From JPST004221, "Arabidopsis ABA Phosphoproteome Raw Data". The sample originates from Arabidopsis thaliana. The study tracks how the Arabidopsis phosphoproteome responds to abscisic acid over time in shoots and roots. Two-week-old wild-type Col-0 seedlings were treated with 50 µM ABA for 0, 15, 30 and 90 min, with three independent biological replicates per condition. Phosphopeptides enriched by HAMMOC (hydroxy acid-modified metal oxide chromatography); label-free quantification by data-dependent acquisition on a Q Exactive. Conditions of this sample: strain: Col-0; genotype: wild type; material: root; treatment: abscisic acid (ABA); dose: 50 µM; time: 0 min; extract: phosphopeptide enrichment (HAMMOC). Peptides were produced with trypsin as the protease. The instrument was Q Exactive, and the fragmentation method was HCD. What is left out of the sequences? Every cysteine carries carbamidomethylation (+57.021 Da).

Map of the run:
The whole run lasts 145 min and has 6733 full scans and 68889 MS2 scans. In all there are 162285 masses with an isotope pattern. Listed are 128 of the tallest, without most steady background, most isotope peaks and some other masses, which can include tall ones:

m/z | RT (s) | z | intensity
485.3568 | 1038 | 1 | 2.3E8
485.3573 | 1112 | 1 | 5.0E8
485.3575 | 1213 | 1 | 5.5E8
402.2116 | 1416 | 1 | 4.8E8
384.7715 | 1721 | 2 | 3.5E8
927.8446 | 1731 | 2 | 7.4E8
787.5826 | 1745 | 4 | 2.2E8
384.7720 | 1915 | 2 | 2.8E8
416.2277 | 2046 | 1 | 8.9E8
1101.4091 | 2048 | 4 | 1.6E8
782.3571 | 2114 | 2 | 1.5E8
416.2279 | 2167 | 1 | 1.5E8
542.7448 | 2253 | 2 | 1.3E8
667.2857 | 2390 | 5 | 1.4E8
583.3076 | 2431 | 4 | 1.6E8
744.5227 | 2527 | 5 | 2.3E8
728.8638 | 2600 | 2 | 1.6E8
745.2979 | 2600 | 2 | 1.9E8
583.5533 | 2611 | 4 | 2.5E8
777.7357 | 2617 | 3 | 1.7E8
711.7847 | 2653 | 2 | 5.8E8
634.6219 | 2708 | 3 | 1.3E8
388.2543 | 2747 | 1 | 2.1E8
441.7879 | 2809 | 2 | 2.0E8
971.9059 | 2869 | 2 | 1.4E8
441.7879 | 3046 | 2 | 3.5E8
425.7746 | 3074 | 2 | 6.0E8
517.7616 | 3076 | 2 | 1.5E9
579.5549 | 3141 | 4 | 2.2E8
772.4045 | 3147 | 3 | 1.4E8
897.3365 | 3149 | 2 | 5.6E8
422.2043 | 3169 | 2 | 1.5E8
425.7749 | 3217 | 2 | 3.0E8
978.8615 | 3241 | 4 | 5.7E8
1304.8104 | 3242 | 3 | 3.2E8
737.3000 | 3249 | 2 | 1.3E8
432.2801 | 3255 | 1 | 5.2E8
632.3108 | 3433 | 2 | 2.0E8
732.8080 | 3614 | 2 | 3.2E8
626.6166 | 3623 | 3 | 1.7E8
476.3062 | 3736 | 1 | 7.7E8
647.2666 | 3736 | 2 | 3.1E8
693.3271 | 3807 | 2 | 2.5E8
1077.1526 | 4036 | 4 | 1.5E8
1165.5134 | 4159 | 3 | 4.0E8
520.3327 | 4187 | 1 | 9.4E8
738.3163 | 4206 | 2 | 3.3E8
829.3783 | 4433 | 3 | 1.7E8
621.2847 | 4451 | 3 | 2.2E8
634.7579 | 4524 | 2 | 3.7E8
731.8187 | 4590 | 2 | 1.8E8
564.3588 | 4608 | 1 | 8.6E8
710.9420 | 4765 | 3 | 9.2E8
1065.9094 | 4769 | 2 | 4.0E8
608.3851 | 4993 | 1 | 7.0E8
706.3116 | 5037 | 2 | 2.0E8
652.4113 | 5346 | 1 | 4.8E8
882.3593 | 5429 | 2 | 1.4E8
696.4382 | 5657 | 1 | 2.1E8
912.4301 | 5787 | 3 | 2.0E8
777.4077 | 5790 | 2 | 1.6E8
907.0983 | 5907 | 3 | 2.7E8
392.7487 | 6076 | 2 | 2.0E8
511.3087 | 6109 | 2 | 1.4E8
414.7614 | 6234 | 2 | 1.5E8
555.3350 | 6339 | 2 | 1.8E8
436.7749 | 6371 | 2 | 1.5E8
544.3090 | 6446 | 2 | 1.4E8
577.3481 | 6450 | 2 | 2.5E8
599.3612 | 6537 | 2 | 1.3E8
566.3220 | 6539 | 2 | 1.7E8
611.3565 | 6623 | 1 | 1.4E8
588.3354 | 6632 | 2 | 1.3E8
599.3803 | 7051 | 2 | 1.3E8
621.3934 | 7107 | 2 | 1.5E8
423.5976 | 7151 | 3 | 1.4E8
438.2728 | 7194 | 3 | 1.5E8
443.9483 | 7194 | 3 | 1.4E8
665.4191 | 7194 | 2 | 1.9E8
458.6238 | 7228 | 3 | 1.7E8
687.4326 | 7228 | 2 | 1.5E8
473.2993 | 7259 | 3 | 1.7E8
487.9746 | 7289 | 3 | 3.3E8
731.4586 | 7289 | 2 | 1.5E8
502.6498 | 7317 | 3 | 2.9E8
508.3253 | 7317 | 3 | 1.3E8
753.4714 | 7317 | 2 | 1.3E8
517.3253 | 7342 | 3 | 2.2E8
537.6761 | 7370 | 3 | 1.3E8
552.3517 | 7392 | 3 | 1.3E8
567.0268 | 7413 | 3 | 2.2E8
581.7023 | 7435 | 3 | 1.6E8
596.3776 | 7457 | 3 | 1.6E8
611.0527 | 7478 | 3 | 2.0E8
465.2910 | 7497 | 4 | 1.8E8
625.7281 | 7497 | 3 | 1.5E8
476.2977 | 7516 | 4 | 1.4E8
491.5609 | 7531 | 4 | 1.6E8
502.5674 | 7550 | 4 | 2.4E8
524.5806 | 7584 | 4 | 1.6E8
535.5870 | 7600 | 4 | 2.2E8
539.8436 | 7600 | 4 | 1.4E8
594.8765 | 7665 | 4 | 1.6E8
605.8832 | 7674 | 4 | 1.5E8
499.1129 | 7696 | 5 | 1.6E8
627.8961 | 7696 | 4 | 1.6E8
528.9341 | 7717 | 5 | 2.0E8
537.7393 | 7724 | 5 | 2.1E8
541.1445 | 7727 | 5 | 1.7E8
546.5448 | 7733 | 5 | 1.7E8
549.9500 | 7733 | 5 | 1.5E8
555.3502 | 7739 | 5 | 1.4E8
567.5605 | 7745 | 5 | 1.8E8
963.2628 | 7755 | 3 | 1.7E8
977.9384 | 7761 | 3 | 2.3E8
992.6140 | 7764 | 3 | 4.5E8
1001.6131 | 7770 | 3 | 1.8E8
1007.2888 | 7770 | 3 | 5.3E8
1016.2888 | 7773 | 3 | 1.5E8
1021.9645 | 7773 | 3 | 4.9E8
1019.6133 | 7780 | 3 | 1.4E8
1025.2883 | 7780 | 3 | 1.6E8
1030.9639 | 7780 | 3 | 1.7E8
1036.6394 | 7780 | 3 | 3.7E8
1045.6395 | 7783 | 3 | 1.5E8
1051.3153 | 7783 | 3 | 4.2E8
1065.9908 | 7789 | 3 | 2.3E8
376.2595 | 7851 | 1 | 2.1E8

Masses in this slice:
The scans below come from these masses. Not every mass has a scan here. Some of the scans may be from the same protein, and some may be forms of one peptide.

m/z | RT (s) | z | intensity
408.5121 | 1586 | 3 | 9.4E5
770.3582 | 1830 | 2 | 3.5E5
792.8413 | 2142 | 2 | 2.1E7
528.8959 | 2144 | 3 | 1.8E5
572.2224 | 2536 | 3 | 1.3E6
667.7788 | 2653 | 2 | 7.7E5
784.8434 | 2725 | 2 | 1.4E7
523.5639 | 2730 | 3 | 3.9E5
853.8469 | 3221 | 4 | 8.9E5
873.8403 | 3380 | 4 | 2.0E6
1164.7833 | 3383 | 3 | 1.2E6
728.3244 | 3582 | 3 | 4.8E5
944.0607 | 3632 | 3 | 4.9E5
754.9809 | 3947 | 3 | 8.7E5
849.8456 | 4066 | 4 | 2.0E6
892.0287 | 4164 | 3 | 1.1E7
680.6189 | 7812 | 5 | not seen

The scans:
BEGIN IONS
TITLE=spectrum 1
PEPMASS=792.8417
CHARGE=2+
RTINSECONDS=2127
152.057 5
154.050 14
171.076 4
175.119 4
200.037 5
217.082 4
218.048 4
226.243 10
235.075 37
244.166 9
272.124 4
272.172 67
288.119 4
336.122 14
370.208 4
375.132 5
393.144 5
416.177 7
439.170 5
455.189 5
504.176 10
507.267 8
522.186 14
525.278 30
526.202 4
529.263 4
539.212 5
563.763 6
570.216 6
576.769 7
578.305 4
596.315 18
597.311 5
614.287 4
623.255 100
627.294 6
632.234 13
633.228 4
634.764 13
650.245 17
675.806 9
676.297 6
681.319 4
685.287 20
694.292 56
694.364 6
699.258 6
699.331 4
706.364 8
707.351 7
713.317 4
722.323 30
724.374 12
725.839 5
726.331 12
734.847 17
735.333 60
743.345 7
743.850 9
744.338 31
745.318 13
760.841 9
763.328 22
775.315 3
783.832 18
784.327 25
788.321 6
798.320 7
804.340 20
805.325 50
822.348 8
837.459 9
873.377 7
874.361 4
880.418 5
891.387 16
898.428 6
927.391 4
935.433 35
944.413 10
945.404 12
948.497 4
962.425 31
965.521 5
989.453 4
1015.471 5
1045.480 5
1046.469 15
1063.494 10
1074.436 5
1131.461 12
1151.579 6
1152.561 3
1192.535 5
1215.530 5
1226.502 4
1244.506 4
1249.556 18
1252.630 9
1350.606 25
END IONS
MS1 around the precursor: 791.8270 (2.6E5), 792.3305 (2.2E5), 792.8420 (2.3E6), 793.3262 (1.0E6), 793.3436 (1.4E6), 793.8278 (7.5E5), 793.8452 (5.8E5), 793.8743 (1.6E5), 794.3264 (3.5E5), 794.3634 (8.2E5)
Potential peptides:
  SM(+15.99)TGEQIQAPSS(+79.97)PR	98%
Protein: Cation-chloride cotransporter 1 (CCC1, Q2UVJ5)
Peak assignments:
b2-CH4SO: 171.076
y1: 175.119
b2: 235.075
b3-CH4SO: 272.124
y2: 272.172
int. TGE: 288.119
b3: 336.122
int. QIQ: 370.208
b4-H2O: 375.132
b4: 393.144
int. TGEQ: 416.177
y3: 439.170
b5-H2O: 504.176
b5: 522.186
y5-H3PO4: 525.278
y4: 526.202
y6-H3PO4: 596.315
y5: 623.255
b6-H2O: 632.234
b6: 650.245
y12++: 675.806
y6: 694.292
b7-CH4SO: 699.331
y7-H3PO4: 724.374
a7: 735.333
p-H3PO4++: 743.850
b7-H2O: 745.318
p-CH4SO++: 760.841
b7: 763.328
p-H2O++: 783.832
p-NH3++: 784.327
y7-H2O: 804.340
y7-NH3: 805.325
y7: 822.348
y8-H3PO4: 837.459
b8-H2O: 873.377
b8-NH3: 874.361
b8: 891.387
b9-CH4SO: 898.428
y8: 935.433
b9-H2O: 944.413
b9-NH3: 945.404
b9: 962.425
y9-H3PO4: 965.521
y9-H2O: 1045.480
y9-NH3: 1046.469
y9: 1063.494
y11-H3PO4: 1151.579
y10: 1192.535
b12-H3PO4: 1215.530
y11: 1249.556
y12-H3PO4: 1252.630
y12: 1350.606

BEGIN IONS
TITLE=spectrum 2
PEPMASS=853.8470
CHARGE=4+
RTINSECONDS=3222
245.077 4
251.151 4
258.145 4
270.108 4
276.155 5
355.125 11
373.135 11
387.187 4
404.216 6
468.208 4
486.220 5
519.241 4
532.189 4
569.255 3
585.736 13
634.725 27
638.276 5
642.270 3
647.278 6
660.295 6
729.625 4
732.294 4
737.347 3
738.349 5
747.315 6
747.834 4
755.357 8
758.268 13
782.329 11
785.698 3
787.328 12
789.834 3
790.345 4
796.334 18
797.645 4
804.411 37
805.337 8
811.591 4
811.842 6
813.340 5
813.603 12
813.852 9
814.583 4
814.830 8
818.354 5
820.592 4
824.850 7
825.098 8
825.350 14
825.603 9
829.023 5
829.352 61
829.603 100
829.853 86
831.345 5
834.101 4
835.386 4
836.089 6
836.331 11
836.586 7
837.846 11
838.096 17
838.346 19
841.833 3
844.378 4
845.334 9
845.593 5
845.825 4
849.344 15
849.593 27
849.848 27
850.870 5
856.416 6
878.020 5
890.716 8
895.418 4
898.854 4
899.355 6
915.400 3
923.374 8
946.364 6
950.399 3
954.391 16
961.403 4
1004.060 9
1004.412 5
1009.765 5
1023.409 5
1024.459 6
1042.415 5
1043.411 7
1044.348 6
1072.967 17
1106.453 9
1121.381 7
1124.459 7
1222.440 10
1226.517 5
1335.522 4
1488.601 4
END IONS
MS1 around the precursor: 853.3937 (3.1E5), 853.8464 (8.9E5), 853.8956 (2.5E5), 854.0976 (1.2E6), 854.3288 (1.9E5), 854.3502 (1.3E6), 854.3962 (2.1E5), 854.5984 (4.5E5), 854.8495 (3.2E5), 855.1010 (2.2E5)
Potential peptides:
  ASEDELHLESDM(+15.99)DKNVSLDSHDENS(+79.97)DQEK	85%
  ASEDELHLESDM(+15.99)DKNVSLDS(+79.97)HDENSDQEK	10%
Protein: Uncharacterized protein (At5g47690, A0A178U9B2)
Peak assignments, taking the likeliest candidate:
y2-H2O: 258.145
b3-H2O: 270.108
y2: 276.155
int. DQE-H2O: 355.125
int. DQE: 373.135
y3-NH3: 387.187
y3: 404.216
y4: 519.241
b5: 532.189
y10-H3PO4++: 585.736
y10++: 634.725
y16+++: 642.270
y18+++: 729.625
b7: 782.329
b21+++: 790.345
p-H3PO4++++: 829.352
p-H3PO4++++ iso1: 829.603
p-H3PO4++++ iso2: 829.853
y7-H3PO4: 831.345
y28++++: 836.089
p-CH4SO++++: 837.846
p-CH4SO++++ iso1: 838.096
p-CH4SO++++ iso2: 838.346
y14++: 841.833
p-H2O++++: 849.344
p-NH3++++: 849.593
p-NH3++++ iso1: 849.848
b8: 895.418
y15++: 898.854
y15++ iso1: 899.355
b16++: 915.400
y23+++: 923.374
y8-H3PO4: 946.364
b17-NH3++: 950.399
y16-NH3++: 954.391
b9: 1024.459
y26+++: 1042.415
y8: 1044.348
b19++: 1072.967
b11: 1226.517

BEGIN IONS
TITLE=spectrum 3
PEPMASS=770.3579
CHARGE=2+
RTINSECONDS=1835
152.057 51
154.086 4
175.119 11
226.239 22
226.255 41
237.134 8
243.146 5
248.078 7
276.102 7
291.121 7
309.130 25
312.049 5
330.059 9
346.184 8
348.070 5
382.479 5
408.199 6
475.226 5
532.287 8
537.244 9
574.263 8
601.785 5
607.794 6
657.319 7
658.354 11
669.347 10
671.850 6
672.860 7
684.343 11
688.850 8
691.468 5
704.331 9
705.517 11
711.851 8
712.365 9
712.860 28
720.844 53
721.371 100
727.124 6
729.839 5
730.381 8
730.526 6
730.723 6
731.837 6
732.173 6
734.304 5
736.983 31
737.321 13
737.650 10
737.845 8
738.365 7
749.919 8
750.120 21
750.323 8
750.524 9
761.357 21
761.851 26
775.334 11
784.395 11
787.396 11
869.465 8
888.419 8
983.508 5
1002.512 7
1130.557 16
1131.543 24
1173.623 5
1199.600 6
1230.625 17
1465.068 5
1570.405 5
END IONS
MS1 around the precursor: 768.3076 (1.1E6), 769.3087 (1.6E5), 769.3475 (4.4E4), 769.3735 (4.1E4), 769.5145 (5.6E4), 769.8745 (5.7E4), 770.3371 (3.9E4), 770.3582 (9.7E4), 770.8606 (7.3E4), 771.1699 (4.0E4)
Potential peptides:
  KNS(+79.97)FNSLHSVGNR	98%
Protein: Xyloglucan galactosyltransferase XLT2 (XLT2, F4K6F1)
Peak assignments:
y1: 175.119
b2: 243.146
y3: 346.184
y5: 532.287
y12-H3PO4++: 657.319
y6: 669.347
p-H3PO4++: 721.371
p-H2O++: 761.357
p-NH3++: 761.851
y8: 869.465
y9: 983.508
y11-H3PO4: 1199.600

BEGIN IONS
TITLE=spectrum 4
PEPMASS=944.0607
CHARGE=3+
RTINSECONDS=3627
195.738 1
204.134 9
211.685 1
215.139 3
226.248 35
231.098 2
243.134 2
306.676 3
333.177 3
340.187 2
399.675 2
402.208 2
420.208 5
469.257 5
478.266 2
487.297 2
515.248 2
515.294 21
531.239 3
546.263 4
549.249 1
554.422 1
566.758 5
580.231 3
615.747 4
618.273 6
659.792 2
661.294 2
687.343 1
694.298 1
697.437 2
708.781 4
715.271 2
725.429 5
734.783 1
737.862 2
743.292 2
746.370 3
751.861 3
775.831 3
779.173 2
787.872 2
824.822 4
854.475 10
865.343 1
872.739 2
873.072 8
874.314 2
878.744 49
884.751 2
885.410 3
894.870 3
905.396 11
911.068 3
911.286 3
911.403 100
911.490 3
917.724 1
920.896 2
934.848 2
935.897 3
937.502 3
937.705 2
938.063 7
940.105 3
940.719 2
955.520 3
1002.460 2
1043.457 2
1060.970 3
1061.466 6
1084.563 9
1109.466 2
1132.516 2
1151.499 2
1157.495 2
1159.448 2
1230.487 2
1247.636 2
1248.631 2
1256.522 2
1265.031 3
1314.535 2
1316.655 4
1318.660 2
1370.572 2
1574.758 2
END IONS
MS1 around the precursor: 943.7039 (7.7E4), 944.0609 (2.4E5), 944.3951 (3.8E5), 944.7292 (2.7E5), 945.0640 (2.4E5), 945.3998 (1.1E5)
Potential peptides:
  RSSALPIETEYS(+79.97)GEAGEEKS(+79.97)ESEGK	99%
Protein: Uncharacterized protein (At5g47690, A0A178U9B2)
Peak assignments:
y2: 204.134
int. IE-CO: 215.139
int. ET: 231.098
int. IE: 243.134
b6++: 306.676
y3: 333.177
int. PIE: 340.187
b4: 402.208
y4: 420.208
b9-H2O++: 469.257
b9++: 478.266
a5: 487.297
b5: 515.294
y5-H2O: 531.239
y5: 549.249
y11-H3PO4++: 566.758
y10++: 580.231
y11++: 615.747
y6-H3PO4: 618.273
y13-H3PO4++: 659.792
b13-H3PO4++: 687.343
a7: 697.437
y13++: 708.781
b7: 725.429
y14-H3PO4++: 743.292
y7-H3PO4: 746.370
b14-H3PO4++: 751.861
y15-H3PO4++: 824.822
b8: 854.475
p-H3PO4+++: 911.403
b9-H2O: 937.502
p-H2O+++: 938.063
b9: 955.520
y10-H3PO4: 1061.466
b10: 1084.563
y20-H3PO4++: 1109.466
y11-H3PO4: 1132.516
y10: 1159.448
y11: 1230.487
b11: 1247.636
b11 iso1: 1248.631
b23-H3PO4++: 1265.031
b12-H3PO4: 1316.655

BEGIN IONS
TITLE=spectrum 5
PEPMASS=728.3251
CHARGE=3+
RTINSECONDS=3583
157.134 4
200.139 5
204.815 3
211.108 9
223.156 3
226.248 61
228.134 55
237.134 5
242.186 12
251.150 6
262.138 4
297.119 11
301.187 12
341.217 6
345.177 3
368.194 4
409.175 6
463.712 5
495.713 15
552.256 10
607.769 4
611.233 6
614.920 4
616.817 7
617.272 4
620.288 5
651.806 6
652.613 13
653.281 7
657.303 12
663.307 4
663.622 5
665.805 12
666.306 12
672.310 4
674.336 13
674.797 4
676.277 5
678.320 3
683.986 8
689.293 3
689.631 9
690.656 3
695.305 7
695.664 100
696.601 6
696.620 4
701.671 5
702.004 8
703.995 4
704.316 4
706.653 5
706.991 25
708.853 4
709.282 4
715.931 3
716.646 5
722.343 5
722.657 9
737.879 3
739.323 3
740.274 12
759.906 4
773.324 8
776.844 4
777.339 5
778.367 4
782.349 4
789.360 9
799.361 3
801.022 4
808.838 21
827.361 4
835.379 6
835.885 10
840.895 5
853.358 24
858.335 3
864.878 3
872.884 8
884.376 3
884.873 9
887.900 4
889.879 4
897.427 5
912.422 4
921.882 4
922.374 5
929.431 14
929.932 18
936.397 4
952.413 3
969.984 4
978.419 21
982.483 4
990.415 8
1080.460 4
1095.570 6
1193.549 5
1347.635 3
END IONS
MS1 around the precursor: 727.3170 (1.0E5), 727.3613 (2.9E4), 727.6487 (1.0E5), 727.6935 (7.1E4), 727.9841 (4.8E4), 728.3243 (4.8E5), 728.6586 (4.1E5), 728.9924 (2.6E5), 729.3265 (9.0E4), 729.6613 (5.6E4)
Potential peptides:
  VQLKAS(+79.97)EDELHLESDM(+15.99)DK	99%
Protein: Uncharacterized protein (At5g47690, A0A178U9B2)
Peak assignments:
a2: 200.139
b2-NH3: 211.108
int. LH-CO: 223.156
b2: 228.134
int. LK: 242.186
int. LH: 251.150
y2: 262.138
y5-H2O++: 297.119
b3: 341.217
b6-H2O++: 345.177
y3: 409.175
y8-CH4SO++: 463.712
y8++: 495.713
y9++: 552.256
y10-H2O++: 607.769
y5: 611.233
y15+++: 614.920
b11-H3PO4++: 616.817
y16+++: 652.613
b11-NH3++: 657.303
b11++: 665.805
b11++ iso1: 666.306
y6-CH4SO: 676.277
y17+++: 695.305
p-H3PO4+++: 695.664
p-CH4SO+++: 706.991
b12++: 722.343
p-NH3+++: 722.657
b13-H3PO4++: 737.879
y6: 740.274
y13-H3PO4++: 773.324
b13-NH3++: 778.367
y7-CH4SO: 789.360
y14-H3PO4++: 808.838
y7: 853.358
y15-H3PO4++: 872.884
b15++: 887.900
y15-CH4SO++: 889.879
b16-H3PO4++: 912.422
y15++: 921.882
y16-H3PO4++: 929.431
y16-H3PO4++ iso1: 929.932
b16-H2O++: 952.413
y16++: 978.419
b9-H3PO4: 982.483
y8: 990.415
b9: 1080.460
b10-H3PO4: 1095.570
b10: 1193.549

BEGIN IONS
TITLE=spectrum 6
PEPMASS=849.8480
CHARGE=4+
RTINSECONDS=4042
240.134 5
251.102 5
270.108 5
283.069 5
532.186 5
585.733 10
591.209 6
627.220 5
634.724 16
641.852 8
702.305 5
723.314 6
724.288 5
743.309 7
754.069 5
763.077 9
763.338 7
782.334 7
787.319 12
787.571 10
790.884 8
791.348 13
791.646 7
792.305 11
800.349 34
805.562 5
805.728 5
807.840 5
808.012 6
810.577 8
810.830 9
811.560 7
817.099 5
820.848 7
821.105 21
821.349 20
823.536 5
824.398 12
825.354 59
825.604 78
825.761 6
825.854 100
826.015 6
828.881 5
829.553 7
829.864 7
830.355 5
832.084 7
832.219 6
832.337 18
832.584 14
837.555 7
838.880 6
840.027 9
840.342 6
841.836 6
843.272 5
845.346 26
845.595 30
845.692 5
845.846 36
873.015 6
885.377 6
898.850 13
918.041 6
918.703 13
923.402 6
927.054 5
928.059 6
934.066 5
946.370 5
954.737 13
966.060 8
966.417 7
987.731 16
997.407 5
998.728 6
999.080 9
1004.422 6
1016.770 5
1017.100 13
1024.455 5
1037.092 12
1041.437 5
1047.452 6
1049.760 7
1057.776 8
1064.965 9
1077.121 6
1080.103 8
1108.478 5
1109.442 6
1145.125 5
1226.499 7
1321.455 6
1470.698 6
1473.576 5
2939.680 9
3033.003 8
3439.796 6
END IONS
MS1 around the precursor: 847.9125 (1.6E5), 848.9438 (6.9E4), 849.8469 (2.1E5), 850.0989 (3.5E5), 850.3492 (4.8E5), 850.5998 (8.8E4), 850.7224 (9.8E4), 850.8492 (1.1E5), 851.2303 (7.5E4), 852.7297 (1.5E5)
Relative to scan 2, the neutral mass is about 16.00 Da lighter. Shared peaks include scan 2's b5, b7, b9, b11, y10++, y14++ and y15++. Shifted by that mass, divided by the ion's charge: that scan's b19++ to 1064.965, y18+++ to 724.288, y23+++ to 918.041, y26+++ to 1037.092, y28++++ to 832.084.
Potential peptides:
  ASEDELHLESDMDKNVSLDSHDENS(+79.97)DQEK	98%
Protein: Uncharacterized protein (At5g47690, A0A178U9B2)
Peak assignments:
b3-H2O: 270.108
b5: 532.186
y10-H3PO4++: 585.733
y9++: 591.209
y10++: 634.724
y6-H3PO4: 702.305
y18+++: 724.288
y13-H3PO4++: 743.309
b7: 782.334
y20+++: 791.646
y13++: 792.305
p-H3PO4++++: 825.354
p-H3PO4++++ iso1: 825.604
p-H3PO4++++ iso2: 825.854
y28++++: 832.084
y28++++ iso1: 832.337
y28++++ iso2: 832.584
y14++: 841.836
p-H2O++++: 845.346
p-NH3++++: 845.595
p-NH3++++ iso1: 845.846
y15++: 898.850
y23+++: 918.041
y8-H3PO4: 946.370
y25+++: 998.728
b9: 1024.455
y26+++: 1037.092
b19++: 1064.965
y27+++: 1080.103
b20++: 1108.478
b11: 1226.499

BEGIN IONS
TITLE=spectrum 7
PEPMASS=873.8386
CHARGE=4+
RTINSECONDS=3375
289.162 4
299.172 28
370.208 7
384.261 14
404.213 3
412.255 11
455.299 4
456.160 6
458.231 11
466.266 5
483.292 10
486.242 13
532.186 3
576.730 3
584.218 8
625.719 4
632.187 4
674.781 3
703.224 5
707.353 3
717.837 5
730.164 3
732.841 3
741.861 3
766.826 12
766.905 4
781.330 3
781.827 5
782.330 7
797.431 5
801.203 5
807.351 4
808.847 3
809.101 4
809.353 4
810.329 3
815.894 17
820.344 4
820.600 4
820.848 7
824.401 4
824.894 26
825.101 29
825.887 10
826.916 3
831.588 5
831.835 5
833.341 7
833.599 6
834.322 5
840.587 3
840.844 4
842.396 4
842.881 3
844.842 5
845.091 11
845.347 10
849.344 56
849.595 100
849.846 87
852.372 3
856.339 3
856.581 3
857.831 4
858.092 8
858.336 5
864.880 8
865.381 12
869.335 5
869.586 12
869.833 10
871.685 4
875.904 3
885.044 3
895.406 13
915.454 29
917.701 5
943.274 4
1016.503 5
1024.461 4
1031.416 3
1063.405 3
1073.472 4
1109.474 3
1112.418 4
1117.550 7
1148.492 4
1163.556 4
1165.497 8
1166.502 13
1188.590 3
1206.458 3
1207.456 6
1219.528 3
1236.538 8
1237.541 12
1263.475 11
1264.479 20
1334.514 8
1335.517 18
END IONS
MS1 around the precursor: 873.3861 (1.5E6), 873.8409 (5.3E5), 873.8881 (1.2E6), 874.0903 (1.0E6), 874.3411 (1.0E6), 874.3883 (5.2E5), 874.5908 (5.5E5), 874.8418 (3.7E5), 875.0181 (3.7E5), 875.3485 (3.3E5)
Potential peptides:
  ASEDELHLESDM(+15.99)DKNVSLDS(+79.97)HDENS(+79.97)DQEK	45%
  ASEDELHLESDM(+15.99)DKNVS(+79.97)LDS(+79.97)HDENSDQEK	15%
  ASEDELHLESDM(+15.99)DKNVS(+79.97)LDSHDENS(+79.97)DQEK	10%
  ASEDELHLES(+79.97)DM(+15.99)DKNVSLDS(+79.97)HDENSDQEK	5%
Protein: Uncharacterized protein (At5g47690, A0A178U9B2), if the peptide is right
Peak assignments, taking the likeliest candidate:
y3: 404.213
y7-H2O++: 456.160
b5: 532.186
y10-H3PO4++: 625.719
b7: 782.330
b14++: 808.847
b14++ iso1: 809.353
y27++++: 834.322
p-H3PO4++++: 849.344
p-H3PO4++++ iso1: 849.595
p-H3PO4++++ iso2: 849.846
p-CH4SO++++: 857.831
p-H2O++++: 869.335
p-NH3++++: 869.586
p-NH3++++ iso1: 869.833
b8: 895.406
b9: 1024.461

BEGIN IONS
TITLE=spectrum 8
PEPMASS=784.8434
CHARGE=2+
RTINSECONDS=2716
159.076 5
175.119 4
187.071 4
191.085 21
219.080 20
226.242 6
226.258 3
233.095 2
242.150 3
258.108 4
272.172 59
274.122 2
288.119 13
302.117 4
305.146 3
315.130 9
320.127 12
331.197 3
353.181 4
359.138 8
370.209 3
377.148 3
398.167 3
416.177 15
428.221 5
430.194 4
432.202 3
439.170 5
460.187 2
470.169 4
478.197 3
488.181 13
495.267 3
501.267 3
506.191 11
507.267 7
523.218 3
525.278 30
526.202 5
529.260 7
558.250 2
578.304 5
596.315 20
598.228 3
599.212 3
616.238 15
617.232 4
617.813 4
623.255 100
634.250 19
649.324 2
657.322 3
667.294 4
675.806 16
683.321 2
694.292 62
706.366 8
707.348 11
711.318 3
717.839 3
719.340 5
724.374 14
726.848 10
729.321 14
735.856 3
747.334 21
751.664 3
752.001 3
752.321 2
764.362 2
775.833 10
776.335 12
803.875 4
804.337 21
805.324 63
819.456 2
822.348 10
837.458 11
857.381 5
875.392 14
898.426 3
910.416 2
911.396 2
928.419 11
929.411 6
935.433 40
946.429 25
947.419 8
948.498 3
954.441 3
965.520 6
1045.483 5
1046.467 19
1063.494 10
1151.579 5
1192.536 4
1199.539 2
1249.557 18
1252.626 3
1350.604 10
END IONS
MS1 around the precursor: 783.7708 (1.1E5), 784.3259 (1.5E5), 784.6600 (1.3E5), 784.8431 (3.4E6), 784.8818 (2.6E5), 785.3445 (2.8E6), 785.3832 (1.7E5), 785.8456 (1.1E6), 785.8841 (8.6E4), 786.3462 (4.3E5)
Relative to scan 1, this peptide measures about 16.00 Da lighter. The peaks in common include that scan's y6, y7, y8, y9, y10, y11, y12 and y12++. Shifted by that mass: that scan's b2 to 219.080, b3 to 320.127, b4 to 377.148, b5 to 506.191, b6 to 634.250.
Potential peptides:
  SMTGEQIQAPSS(+79.97)PR	98%
Protein: Cation-chloride cotransporter 1 (CCC1, Q2UVJ5)
Peak assignments:
int. TG: 159.076
y1: 175.119
int. GE: 187.071
a2: 191.085
b2: 219.080
int. MT: 233.095
int. QI: 242.150
int. EQ: 258.108
y2: 272.172
int. TGE: 288.119
b3-H2O: 302.117
int. GEQ: 315.130
b3: 320.127
b4-H2O: 359.138
int. QIQ: 370.209
b4: 377.148
int. TGEQ: 416.177
y4-H3PO4: 428.221
y3: 439.170
a5: 478.197
b5-H2O: 488.181
b5: 506.191
y5-H3PO4: 525.278
y4: 526.202
y6-H3PO4: 596.315
b6-H2O: 616.238
y5: 623.255
b6: 634.250
y12-NH3++: 667.294
y12++: 675.806
y6: 694.292
a7: 719.340
y7-H3PO4: 724.374
b7-H2O: 729.321
p-H3PO4++: 735.856
b7: 747.334
p-H2O++: 775.833
p-NH3++: 776.335
y7-H2O: 804.337
y7-NH3: 805.324
y7: 822.348
y8-H3PO4: 837.458
b8-H2O: 857.381
b8: 875.392
b9-H2O: 928.419
b9-NH3: 929.411
y8: 935.433
b9: 946.429
y9-H3PO4: 965.520
y9-H2O: 1045.483
y9-NH3: 1046.467
y9: 1063.494
y11-H3PO4: 1151.579
y10: 1192.536
b12-H3PO4: 1199.539
y11: 1249.557
y12-H3PO4: 1252.626
y12: 1350.604

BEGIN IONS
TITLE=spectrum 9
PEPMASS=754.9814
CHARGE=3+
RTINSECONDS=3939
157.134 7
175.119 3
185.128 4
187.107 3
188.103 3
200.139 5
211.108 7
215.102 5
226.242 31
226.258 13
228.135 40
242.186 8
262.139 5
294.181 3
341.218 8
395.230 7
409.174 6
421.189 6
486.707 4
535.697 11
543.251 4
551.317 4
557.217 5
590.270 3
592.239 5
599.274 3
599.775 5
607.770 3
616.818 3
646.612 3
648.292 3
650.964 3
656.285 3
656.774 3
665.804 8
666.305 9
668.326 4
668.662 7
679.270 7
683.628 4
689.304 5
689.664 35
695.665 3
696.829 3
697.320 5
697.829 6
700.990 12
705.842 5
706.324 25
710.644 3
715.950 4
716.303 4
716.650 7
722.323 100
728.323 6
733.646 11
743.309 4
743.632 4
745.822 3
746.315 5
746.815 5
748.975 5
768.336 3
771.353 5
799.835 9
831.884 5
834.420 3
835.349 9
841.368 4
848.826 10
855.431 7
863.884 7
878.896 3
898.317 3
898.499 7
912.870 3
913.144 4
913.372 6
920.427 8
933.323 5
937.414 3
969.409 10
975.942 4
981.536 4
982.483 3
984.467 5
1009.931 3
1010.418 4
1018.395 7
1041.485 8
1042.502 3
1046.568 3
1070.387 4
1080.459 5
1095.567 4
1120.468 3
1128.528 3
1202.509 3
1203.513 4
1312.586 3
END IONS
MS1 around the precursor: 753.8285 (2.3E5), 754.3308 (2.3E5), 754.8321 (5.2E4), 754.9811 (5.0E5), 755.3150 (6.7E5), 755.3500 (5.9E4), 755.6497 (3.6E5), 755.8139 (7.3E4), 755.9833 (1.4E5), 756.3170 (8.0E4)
Compared with scan 5, the neutral mass is about 79.97 Da heavier. The peaks in common include that scan's b2, b3, b9, b11++, y2 and y3. Shifted by that mass, divided by the ion's charge: scan 5's y7 to 933.323, y8 to 1070.387, y8++ to 535.697, y9++ to 592.239, y16++ to 1018.395.
Potential peptides:
  VQLKAS(+79.97)EDELHLES(+79.97)DM(+15.99)DK	99%
Protein: Uncharacterized protein (At5g47690, A0A178U9B2)
Peak assignments:
a2: 200.139
b2-NH3: 211.108
b2: 228.135
y2: 262.139
b3: 341.218
y3: 409.174
y8-H3PO4++: 486.707
y8++: 535.697
y9-H3PO4++: 543.251
y9++: 592.239
y10-H3PO4++: 607.770
b11-H3PO4++: 616.818
b11++: 665.804
b11++ iso1: 666.305
y16+++: 679.270
p-H3PO4+++: 722.323
p-CH4SO+++: 733.646
p-H2O+++: 748.975
y7-H3PO4: 835.349
y14-H3PO4++: 848.826
b15-H3PO4++: 878.896
y15-H3PO4++: 912.870
y15-H3PO4++ iso1: 913.372
y7: 933.323
y16-H3PO4++: 969.409
b9-H3PO4: 982.483
b17-H3PO4++: 1009.931
y16++: 1018.395
y8: 1070.387
b9: 1080.459
b10-H3PO4: 1095.567
b11-H2O: 1312.586

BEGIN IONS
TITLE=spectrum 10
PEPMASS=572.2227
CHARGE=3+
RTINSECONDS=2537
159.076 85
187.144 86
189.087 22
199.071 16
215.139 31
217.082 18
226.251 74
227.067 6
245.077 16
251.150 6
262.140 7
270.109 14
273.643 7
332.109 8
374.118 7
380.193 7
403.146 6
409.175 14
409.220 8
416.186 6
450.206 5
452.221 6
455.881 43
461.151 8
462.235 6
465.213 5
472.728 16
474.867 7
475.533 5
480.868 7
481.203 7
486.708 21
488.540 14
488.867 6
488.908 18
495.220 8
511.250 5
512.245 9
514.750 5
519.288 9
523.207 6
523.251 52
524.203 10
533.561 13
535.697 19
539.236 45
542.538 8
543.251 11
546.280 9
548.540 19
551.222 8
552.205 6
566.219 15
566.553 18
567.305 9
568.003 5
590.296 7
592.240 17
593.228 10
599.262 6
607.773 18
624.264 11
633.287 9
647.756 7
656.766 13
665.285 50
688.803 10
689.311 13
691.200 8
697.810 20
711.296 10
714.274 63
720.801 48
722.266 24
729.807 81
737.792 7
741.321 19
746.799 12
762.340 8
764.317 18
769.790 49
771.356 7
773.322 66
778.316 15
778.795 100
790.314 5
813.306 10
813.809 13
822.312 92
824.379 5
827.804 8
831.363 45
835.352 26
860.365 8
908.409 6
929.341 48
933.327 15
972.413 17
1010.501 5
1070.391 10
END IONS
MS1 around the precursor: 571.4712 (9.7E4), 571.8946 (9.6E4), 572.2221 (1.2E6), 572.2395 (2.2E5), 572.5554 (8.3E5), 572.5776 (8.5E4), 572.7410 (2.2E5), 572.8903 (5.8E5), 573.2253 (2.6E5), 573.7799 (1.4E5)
Against scan 9, the neutral mass is about 548.28 Da lighter. Recurring here: scan 9's y2, y3, y7, y8, y8++ and y9++.
Potential peptides:
  ASEDELHLES(+79.97)DM(+15.99)DK	99%
Protein: Uncharacterized protein (At5g47690, A0A178U9B2)
Peak assignments:
b2: 159.076
int. SE-CO: 189.087
int. SE-H2O: 199.071
int. SE: 217.082
int. ED-H2O: 227.067
int. ED: 245.077
int. LH: 251.150
y2: 262.140
b3-H2O: 270.109
int. SED: 332.109
int. EDE: 374.118
int. ELH: 380.193
b4: 403.146
y3: 409.175
int. SEDE: 461.151
y8-H3PO4++: 486.708
int. DELH: 495.220
y4: 524.203
y8++: 535.697
y9-H3PO4++: 543.251
y13+++: 548.540
p-H2O+++: 566.219
p-NH3+++: 566.553
y9++: 592.240
y5-H3PO4: 593.228
y10-H3PO4++: 607.773
y10-H2O++: 647.756
y10++: 656.766
y11-H3PO4++: 665.285
y5: 691.200
y11++: 714.274
y6-H3PO4: 722.266
y12-H3PO4++: 729.807
y12-CH4SO++: 746.799
b7-H2O: 764.317
y12-H2O++: 769.790
y13-H3PO4++: 773.322
y12++: 778.795
y13-CH4SO++: 790.314
y13-H2O++: 813.306
y13-H2O++ iso1: 813.809
y13++: 822.312
y7-H3PO4: 835.352
y7: 933.327
y8-H3PO4: 972.413
y8: 1070.391

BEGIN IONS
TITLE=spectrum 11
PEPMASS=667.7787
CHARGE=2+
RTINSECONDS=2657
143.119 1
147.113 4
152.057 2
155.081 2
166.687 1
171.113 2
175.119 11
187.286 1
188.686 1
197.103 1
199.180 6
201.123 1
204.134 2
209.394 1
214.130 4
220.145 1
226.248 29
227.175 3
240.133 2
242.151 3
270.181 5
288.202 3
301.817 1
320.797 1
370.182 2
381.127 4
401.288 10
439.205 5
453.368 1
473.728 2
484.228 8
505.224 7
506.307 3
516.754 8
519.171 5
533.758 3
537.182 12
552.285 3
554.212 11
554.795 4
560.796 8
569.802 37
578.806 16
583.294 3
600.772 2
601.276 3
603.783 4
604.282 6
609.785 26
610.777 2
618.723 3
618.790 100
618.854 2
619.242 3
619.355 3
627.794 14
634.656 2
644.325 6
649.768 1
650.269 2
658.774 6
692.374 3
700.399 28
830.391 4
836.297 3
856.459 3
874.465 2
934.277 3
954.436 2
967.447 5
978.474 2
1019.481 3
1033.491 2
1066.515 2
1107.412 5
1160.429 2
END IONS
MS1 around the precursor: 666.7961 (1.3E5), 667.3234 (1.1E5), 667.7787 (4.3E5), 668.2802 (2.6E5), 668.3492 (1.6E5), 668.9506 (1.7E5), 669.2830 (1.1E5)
Potential peptides:
  GRS(+79.97)SS(+79.97)PSDLIR	95%
Protein: KIN14B-interacting protein At4g14310 (At4g14310, F4JUQ2)
Peak assignments:
y1: 175.119
b2-NH3: 197.103
b2: 214.130
y2: 288.202
b4-H3PO4: 370.182
b3: 381.127
y3: 401.288
b5-H3PO4: 537.182
p-H3PO4++: 618.790
p-H2O++: 658.774
y6: 700.399
b8-H3PO4: 836.297
y8-H3PO4: 856.459
b8: 934.277
y8: 954.436
b10: 1160.429

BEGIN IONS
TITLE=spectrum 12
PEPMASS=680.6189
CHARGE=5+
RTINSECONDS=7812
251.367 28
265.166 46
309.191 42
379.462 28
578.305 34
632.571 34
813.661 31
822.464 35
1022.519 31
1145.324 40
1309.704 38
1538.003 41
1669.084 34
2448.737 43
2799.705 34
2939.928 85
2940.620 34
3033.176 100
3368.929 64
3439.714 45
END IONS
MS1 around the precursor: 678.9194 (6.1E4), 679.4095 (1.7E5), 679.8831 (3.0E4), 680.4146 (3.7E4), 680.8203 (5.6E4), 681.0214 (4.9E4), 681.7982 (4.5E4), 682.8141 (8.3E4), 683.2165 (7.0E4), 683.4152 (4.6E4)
Potential peptides: no confident match

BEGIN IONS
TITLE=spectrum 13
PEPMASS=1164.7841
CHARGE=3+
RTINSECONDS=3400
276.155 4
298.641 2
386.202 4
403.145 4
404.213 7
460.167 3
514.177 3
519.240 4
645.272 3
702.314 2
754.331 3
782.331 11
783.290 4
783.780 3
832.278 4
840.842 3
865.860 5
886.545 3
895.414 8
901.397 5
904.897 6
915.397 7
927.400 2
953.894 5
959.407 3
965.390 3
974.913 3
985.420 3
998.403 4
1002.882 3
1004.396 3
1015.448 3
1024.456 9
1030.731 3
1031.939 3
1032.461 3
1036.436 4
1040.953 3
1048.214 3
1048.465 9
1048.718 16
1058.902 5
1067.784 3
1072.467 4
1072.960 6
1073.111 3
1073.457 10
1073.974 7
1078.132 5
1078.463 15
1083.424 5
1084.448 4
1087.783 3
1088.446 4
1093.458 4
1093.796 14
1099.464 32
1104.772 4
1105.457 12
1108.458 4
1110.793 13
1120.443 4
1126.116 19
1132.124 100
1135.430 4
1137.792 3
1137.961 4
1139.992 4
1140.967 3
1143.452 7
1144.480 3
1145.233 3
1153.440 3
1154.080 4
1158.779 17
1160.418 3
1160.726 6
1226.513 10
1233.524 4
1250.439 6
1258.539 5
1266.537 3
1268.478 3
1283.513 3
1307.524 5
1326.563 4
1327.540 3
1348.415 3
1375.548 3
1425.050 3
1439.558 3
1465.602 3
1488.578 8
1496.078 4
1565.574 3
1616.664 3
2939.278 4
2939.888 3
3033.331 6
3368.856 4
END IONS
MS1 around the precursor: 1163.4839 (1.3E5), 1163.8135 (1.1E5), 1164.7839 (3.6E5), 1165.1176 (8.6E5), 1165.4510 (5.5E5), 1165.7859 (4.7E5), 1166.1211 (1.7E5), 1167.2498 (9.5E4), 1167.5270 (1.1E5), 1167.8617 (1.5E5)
Relative to scan 2, this peptide measures about 79.97 Da heavier. The peaks in common include scan 2's b8, b9, b11, b16++, b19++, y2, y3 and y4.
Potential peptides:
  ASEDELHLESDM(+15.99)DKNVSLDS(+79.97)HDENS(+79.97)DQEK	99%
Protein: Uncharacterized protein (At5g47690, A0A178U9B2)
Peak assignments:
y2: 276.155
y3-H2O: 386.202
b4: 403.145
y3: 404.213
b5-H2O: 514.177
y4: 519.240
b6: 645.272
a7: 754.331
b7: 782.331
y13-H3PO4++: 783.290
y13++: 832.278
b15++: 865.860
b8: 895.414
b16++: 915.397
y16-H3PO4++: 953.894
y16++: 1002.882
b18++: 1015.448
b9: 1024.456
b19++: 1072.960
b19++ iso1: 1073.457
y9-H3PO4: 1083.424
p-H3PO4+++: 1132.124
p-CH4SO+++: 1143.452
p-H2O+++: 1158.779
b11: 1226.513
b22-H3PO4++: 1233.524
y10-H3PO4: 1250.439
y10: 1348.415
y23-H3PO4++: 1375.548
b13: 1488.578
b26-H3PO4++: 1496.078
y13-H3PO4: 1565.574
b14: 1616.664

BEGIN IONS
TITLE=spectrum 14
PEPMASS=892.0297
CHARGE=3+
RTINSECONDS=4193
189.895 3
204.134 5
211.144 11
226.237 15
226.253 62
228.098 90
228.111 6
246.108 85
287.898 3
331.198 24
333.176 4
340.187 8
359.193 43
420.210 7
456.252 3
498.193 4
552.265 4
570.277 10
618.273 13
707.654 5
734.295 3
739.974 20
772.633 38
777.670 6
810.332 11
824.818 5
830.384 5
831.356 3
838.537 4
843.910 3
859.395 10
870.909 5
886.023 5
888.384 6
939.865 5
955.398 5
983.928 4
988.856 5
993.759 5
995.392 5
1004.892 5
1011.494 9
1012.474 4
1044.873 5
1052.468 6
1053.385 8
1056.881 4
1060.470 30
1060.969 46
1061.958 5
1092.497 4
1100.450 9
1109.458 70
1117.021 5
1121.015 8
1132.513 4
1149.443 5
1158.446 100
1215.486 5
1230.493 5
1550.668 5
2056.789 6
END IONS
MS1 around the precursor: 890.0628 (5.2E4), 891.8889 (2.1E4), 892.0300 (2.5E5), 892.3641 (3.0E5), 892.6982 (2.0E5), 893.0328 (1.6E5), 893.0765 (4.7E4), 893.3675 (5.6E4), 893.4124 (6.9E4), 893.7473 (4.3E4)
Relative to scan 4, this peptide measures about 156.09 Da lighter. Recurring here: scan 4's y2, y3, y4 and y11. Moved by the same mass: that scan's b4 to 246.108 (b3 here), b5 to 359.193 (b4 here).
Potential peptides:
  SSALPIETEYS(+79.97)GEAGEEKS(+79.97)ESEGK	70%
  SSALPIETEY(+79.97)SGEAGEEKS(+79.97)ESEGK	20%
  SSALPIET(+79.97)EYSGEAGEEKS(+79.97)ESEGK	5%
Protein: Uncharacterized protein (At5g47690, A0A178U9B2)
Peak assignments, taking the likeliest candidate:
y2: 204.134
int. LP: 211.144
b3-H2O: 228.098
b3: 246.108
a4: 331.198
y3: 333.176
int. PIE: 340.187
b4: 359.193
y4: 420.210
int. PIETE: 570.277
y6-H3PO4: 618.273
y21+++: 810.332
y15-H3PO4++: 824.818
p-H2O+++: 886.023
y17-H3PO4++: 939.865
y17++: 988.856
y18-NH3++: 1044.873
y18++: 1053.385
y20-H3PO4++: 1109.458
y11-H3PO4: 1132.513
y20-H2O++: 1149.443
y20++: 1158.446
y11: 1230.493

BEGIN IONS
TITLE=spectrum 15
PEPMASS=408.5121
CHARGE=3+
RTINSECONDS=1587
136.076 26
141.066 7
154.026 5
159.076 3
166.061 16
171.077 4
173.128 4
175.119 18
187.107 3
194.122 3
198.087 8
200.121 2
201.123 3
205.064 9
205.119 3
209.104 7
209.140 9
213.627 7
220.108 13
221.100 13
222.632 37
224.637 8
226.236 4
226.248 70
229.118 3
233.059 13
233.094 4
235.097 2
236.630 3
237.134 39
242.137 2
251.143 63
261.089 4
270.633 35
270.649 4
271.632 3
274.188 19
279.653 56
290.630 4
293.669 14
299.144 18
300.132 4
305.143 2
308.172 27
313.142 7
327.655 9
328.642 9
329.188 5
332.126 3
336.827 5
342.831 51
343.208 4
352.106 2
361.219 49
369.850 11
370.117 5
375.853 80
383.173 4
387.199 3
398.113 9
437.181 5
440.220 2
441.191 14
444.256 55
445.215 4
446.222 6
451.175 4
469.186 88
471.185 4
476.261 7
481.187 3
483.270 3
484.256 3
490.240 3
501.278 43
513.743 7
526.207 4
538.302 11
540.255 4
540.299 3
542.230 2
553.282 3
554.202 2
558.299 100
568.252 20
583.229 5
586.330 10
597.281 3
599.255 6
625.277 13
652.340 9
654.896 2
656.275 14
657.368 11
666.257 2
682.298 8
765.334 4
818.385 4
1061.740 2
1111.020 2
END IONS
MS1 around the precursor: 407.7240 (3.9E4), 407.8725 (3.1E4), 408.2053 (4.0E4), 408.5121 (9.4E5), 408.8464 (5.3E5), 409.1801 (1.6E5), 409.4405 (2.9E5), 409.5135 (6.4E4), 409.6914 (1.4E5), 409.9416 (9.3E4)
Potential peptides:
  VTRS(+79.97)TSS(+79.97)GLR	40%
  VTRST(+79.97)SS(+79.97)GLR	25%
  VT(+79.97)RSTSS(+79.97)GLR	5%
  VTRS(+79.97)TS(+79.97)SGLR	5%
Protein: KIN14B-interacting protein At4g14310 (At4g14310, F4JUQ2), if the peptide is right
Peak assignments, taking the likeliest candidate:
a2: 173.128
y1: 175.119
b2: 201.123
b4-H3PO4++: 213.627
y5-H3PO4++: 251.143
y5++: 300.132
b5++: 313.142
p-H3PO4+++: 375.853
y5-H3PO4: 501.278
y9-H3PO4++: 513.743
y5: 599.255
b5: 625.277
y6-H2O: 682.298

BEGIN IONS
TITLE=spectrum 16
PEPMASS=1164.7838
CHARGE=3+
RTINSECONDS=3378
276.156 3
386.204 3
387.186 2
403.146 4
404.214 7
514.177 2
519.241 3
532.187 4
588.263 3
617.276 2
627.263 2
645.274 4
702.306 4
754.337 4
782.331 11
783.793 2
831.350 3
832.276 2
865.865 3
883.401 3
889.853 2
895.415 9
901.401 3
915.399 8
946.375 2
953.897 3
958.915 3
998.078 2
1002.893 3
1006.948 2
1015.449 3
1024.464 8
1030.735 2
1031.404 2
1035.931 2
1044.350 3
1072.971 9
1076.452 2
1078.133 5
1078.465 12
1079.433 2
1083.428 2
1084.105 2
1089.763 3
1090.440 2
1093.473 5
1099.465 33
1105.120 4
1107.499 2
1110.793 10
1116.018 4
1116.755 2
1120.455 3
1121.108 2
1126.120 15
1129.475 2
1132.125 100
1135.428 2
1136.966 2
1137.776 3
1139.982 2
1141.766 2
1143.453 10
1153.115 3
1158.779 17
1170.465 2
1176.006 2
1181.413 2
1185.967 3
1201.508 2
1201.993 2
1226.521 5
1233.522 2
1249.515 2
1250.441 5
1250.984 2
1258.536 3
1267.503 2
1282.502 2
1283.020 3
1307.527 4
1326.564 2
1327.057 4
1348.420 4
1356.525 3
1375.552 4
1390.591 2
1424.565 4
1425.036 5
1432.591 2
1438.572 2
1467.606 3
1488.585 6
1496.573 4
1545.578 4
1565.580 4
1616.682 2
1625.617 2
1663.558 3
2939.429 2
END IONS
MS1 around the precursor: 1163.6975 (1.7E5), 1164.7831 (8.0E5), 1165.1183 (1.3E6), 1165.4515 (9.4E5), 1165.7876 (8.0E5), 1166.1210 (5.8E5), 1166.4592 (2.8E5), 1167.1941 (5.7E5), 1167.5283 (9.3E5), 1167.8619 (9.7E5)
The same precursor as scan 13 and at about the same time. Shared peaks include scan 13's b18++, b19++, y2, y3, y4, y10, y13++ and y16++.
Potential peptides:
  ASEDELHLESDM(+15.99)DKNVSLDS(+79.97)HDENS(+79.97)DQEK	99%
Protein: Uncharacterized protein (At5g47690, A0A178U9B2)
Peak assignments:
y2: 276.156
y3-H2O: 386.204
y3-NH3: 387.186
b4: 403.146
y3: 404.214
b5-H2O: 514.177
y4: 519.241
b5: 532.187
y5-H3PO4: 588.263
a6: 617.276
b6-H2O: 627.263
b6: 645.274
y6-H3PO4: 702.306
a7: 754.337
b7: 782.331
y7-H3PO4: 831.350
y13++: 832.276
b15++: 865.865
y15-H3PO4++: 889.853
b8: 895.415
b16++: 915.399
y8-H3PO4: 946.375
y16-H3PO4++: 953.897
b17++: 958.915
y16++: 1002.893
b18-NH3++: 1006.948
b18++: 1015.449
b9: 1024.464
y8: 1044.350
b19++: 1072.971
y9-H3PO4: 1083.428
b10-H2O: 1093.473
p-H3PO4+++: 1132.125
p-CH4SO+++: 1143.453
p-H2O+++: 1158.779
b21-H3PO4++: 1176.006
y9: 1181.413
y20-H3PO4++: 1185.967
b11: 1226.521
b22-H3PO4++: 1233.522
y10-H3PO4: 1250.441
b22++: 1282.502
y10: 1348.420
y23-H3PO4++: 1375.552
b25-H3PO4++: 1438.572
b13: 1488.585
y13-H3PO4: 1565.580
b14: 1616.682
y13: 1663.558

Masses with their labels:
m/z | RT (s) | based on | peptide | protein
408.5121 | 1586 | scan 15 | VTRS(+79.97)TSS(+79.97)GLR (only a guess) | At4g14310, if the peptide is right
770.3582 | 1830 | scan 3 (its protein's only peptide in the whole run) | KNS(+79.97)FNSLHSVGNR | XLT2 (rests on one peptide)
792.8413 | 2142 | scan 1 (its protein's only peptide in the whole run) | SM(+15.99)TGEQIQAPSS(+79.97)PR | CCC1 (rests on one peptide)
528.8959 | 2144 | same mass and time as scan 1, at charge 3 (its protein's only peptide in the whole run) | SM(+15.99)TGEQIQAPSS(+79.97)PR | CCC1 (rests on one peptide)
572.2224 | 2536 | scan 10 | ASEDELHLES(+79.97)DM(+15.99)DK | Uncharacterized protein (A0A178U9B2)
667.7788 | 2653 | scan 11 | GRS(+79.97)SS(+79.97)PSDLIR | At4g14310
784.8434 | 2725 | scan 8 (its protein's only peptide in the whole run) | SMTGEQIQAPSS(+79.97)PR | CCC1 (rests on one peptide)
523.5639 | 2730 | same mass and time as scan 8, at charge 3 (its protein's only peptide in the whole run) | SMTGEQIQAPSS(+79.97)PR | CCC1 (rests on one peptide)
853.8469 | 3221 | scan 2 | ASEDELHLESDM(+15.99)DKNVSLDSHDENS(+79.97)DQEK (site uncertain) | Uncharacterized protein (A0A178U9B2)
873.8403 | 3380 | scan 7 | ASEDELHLESDM(+15.99)DKNVSLDS(+79.97)HDENS(+79.97)DQEK (only a guess) | Uncharacterized protein (A0A178U9B2), if the peptide is right
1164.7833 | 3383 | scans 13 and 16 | ASEDELHLESDM(+15.99)DKNVSLDS(+79.97)HDENS(+79.97)DQEK | Uncharacterized protein (A0A178U9B2)
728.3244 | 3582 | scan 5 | VQLKAS(+79.97)EDELHLESDM(+15.99)DK | Uncharacterized protein (A0A178U9B2)
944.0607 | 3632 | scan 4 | RSSALPIETEYS(+79.97)GEAGEEKS(+79.97)ESEGK | Uncharacterized protein (A0A178U9B2)
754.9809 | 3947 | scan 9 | VQLKAS(+79.97)EDELHLES(+79.97)DM(+15.99)DK | Uncharacterized protein (A0A178U9B2)
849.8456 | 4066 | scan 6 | ASEDELHLESDMDKNVSLDSHDENS(+79.97)DQEK | Uncharacterized protein (A0A178U9B2)
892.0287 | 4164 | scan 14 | SSALPIETEYS(+79.97)GEAGEEKS(+79.97)ESEGK (site uncertain) | Uncharacterized protein (A0A178U9B2)
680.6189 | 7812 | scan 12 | unknown | -

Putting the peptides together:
- Scans 2, 4, 5, 6, 9, 10, 13, 14 and 16: 5 peptides of Uncharacterized protein (At5g47690, A0A178U9B2). These scans cover residues 1261-1293 and 1501-1525 of its 1607 residues. Scan 7 may belong here too.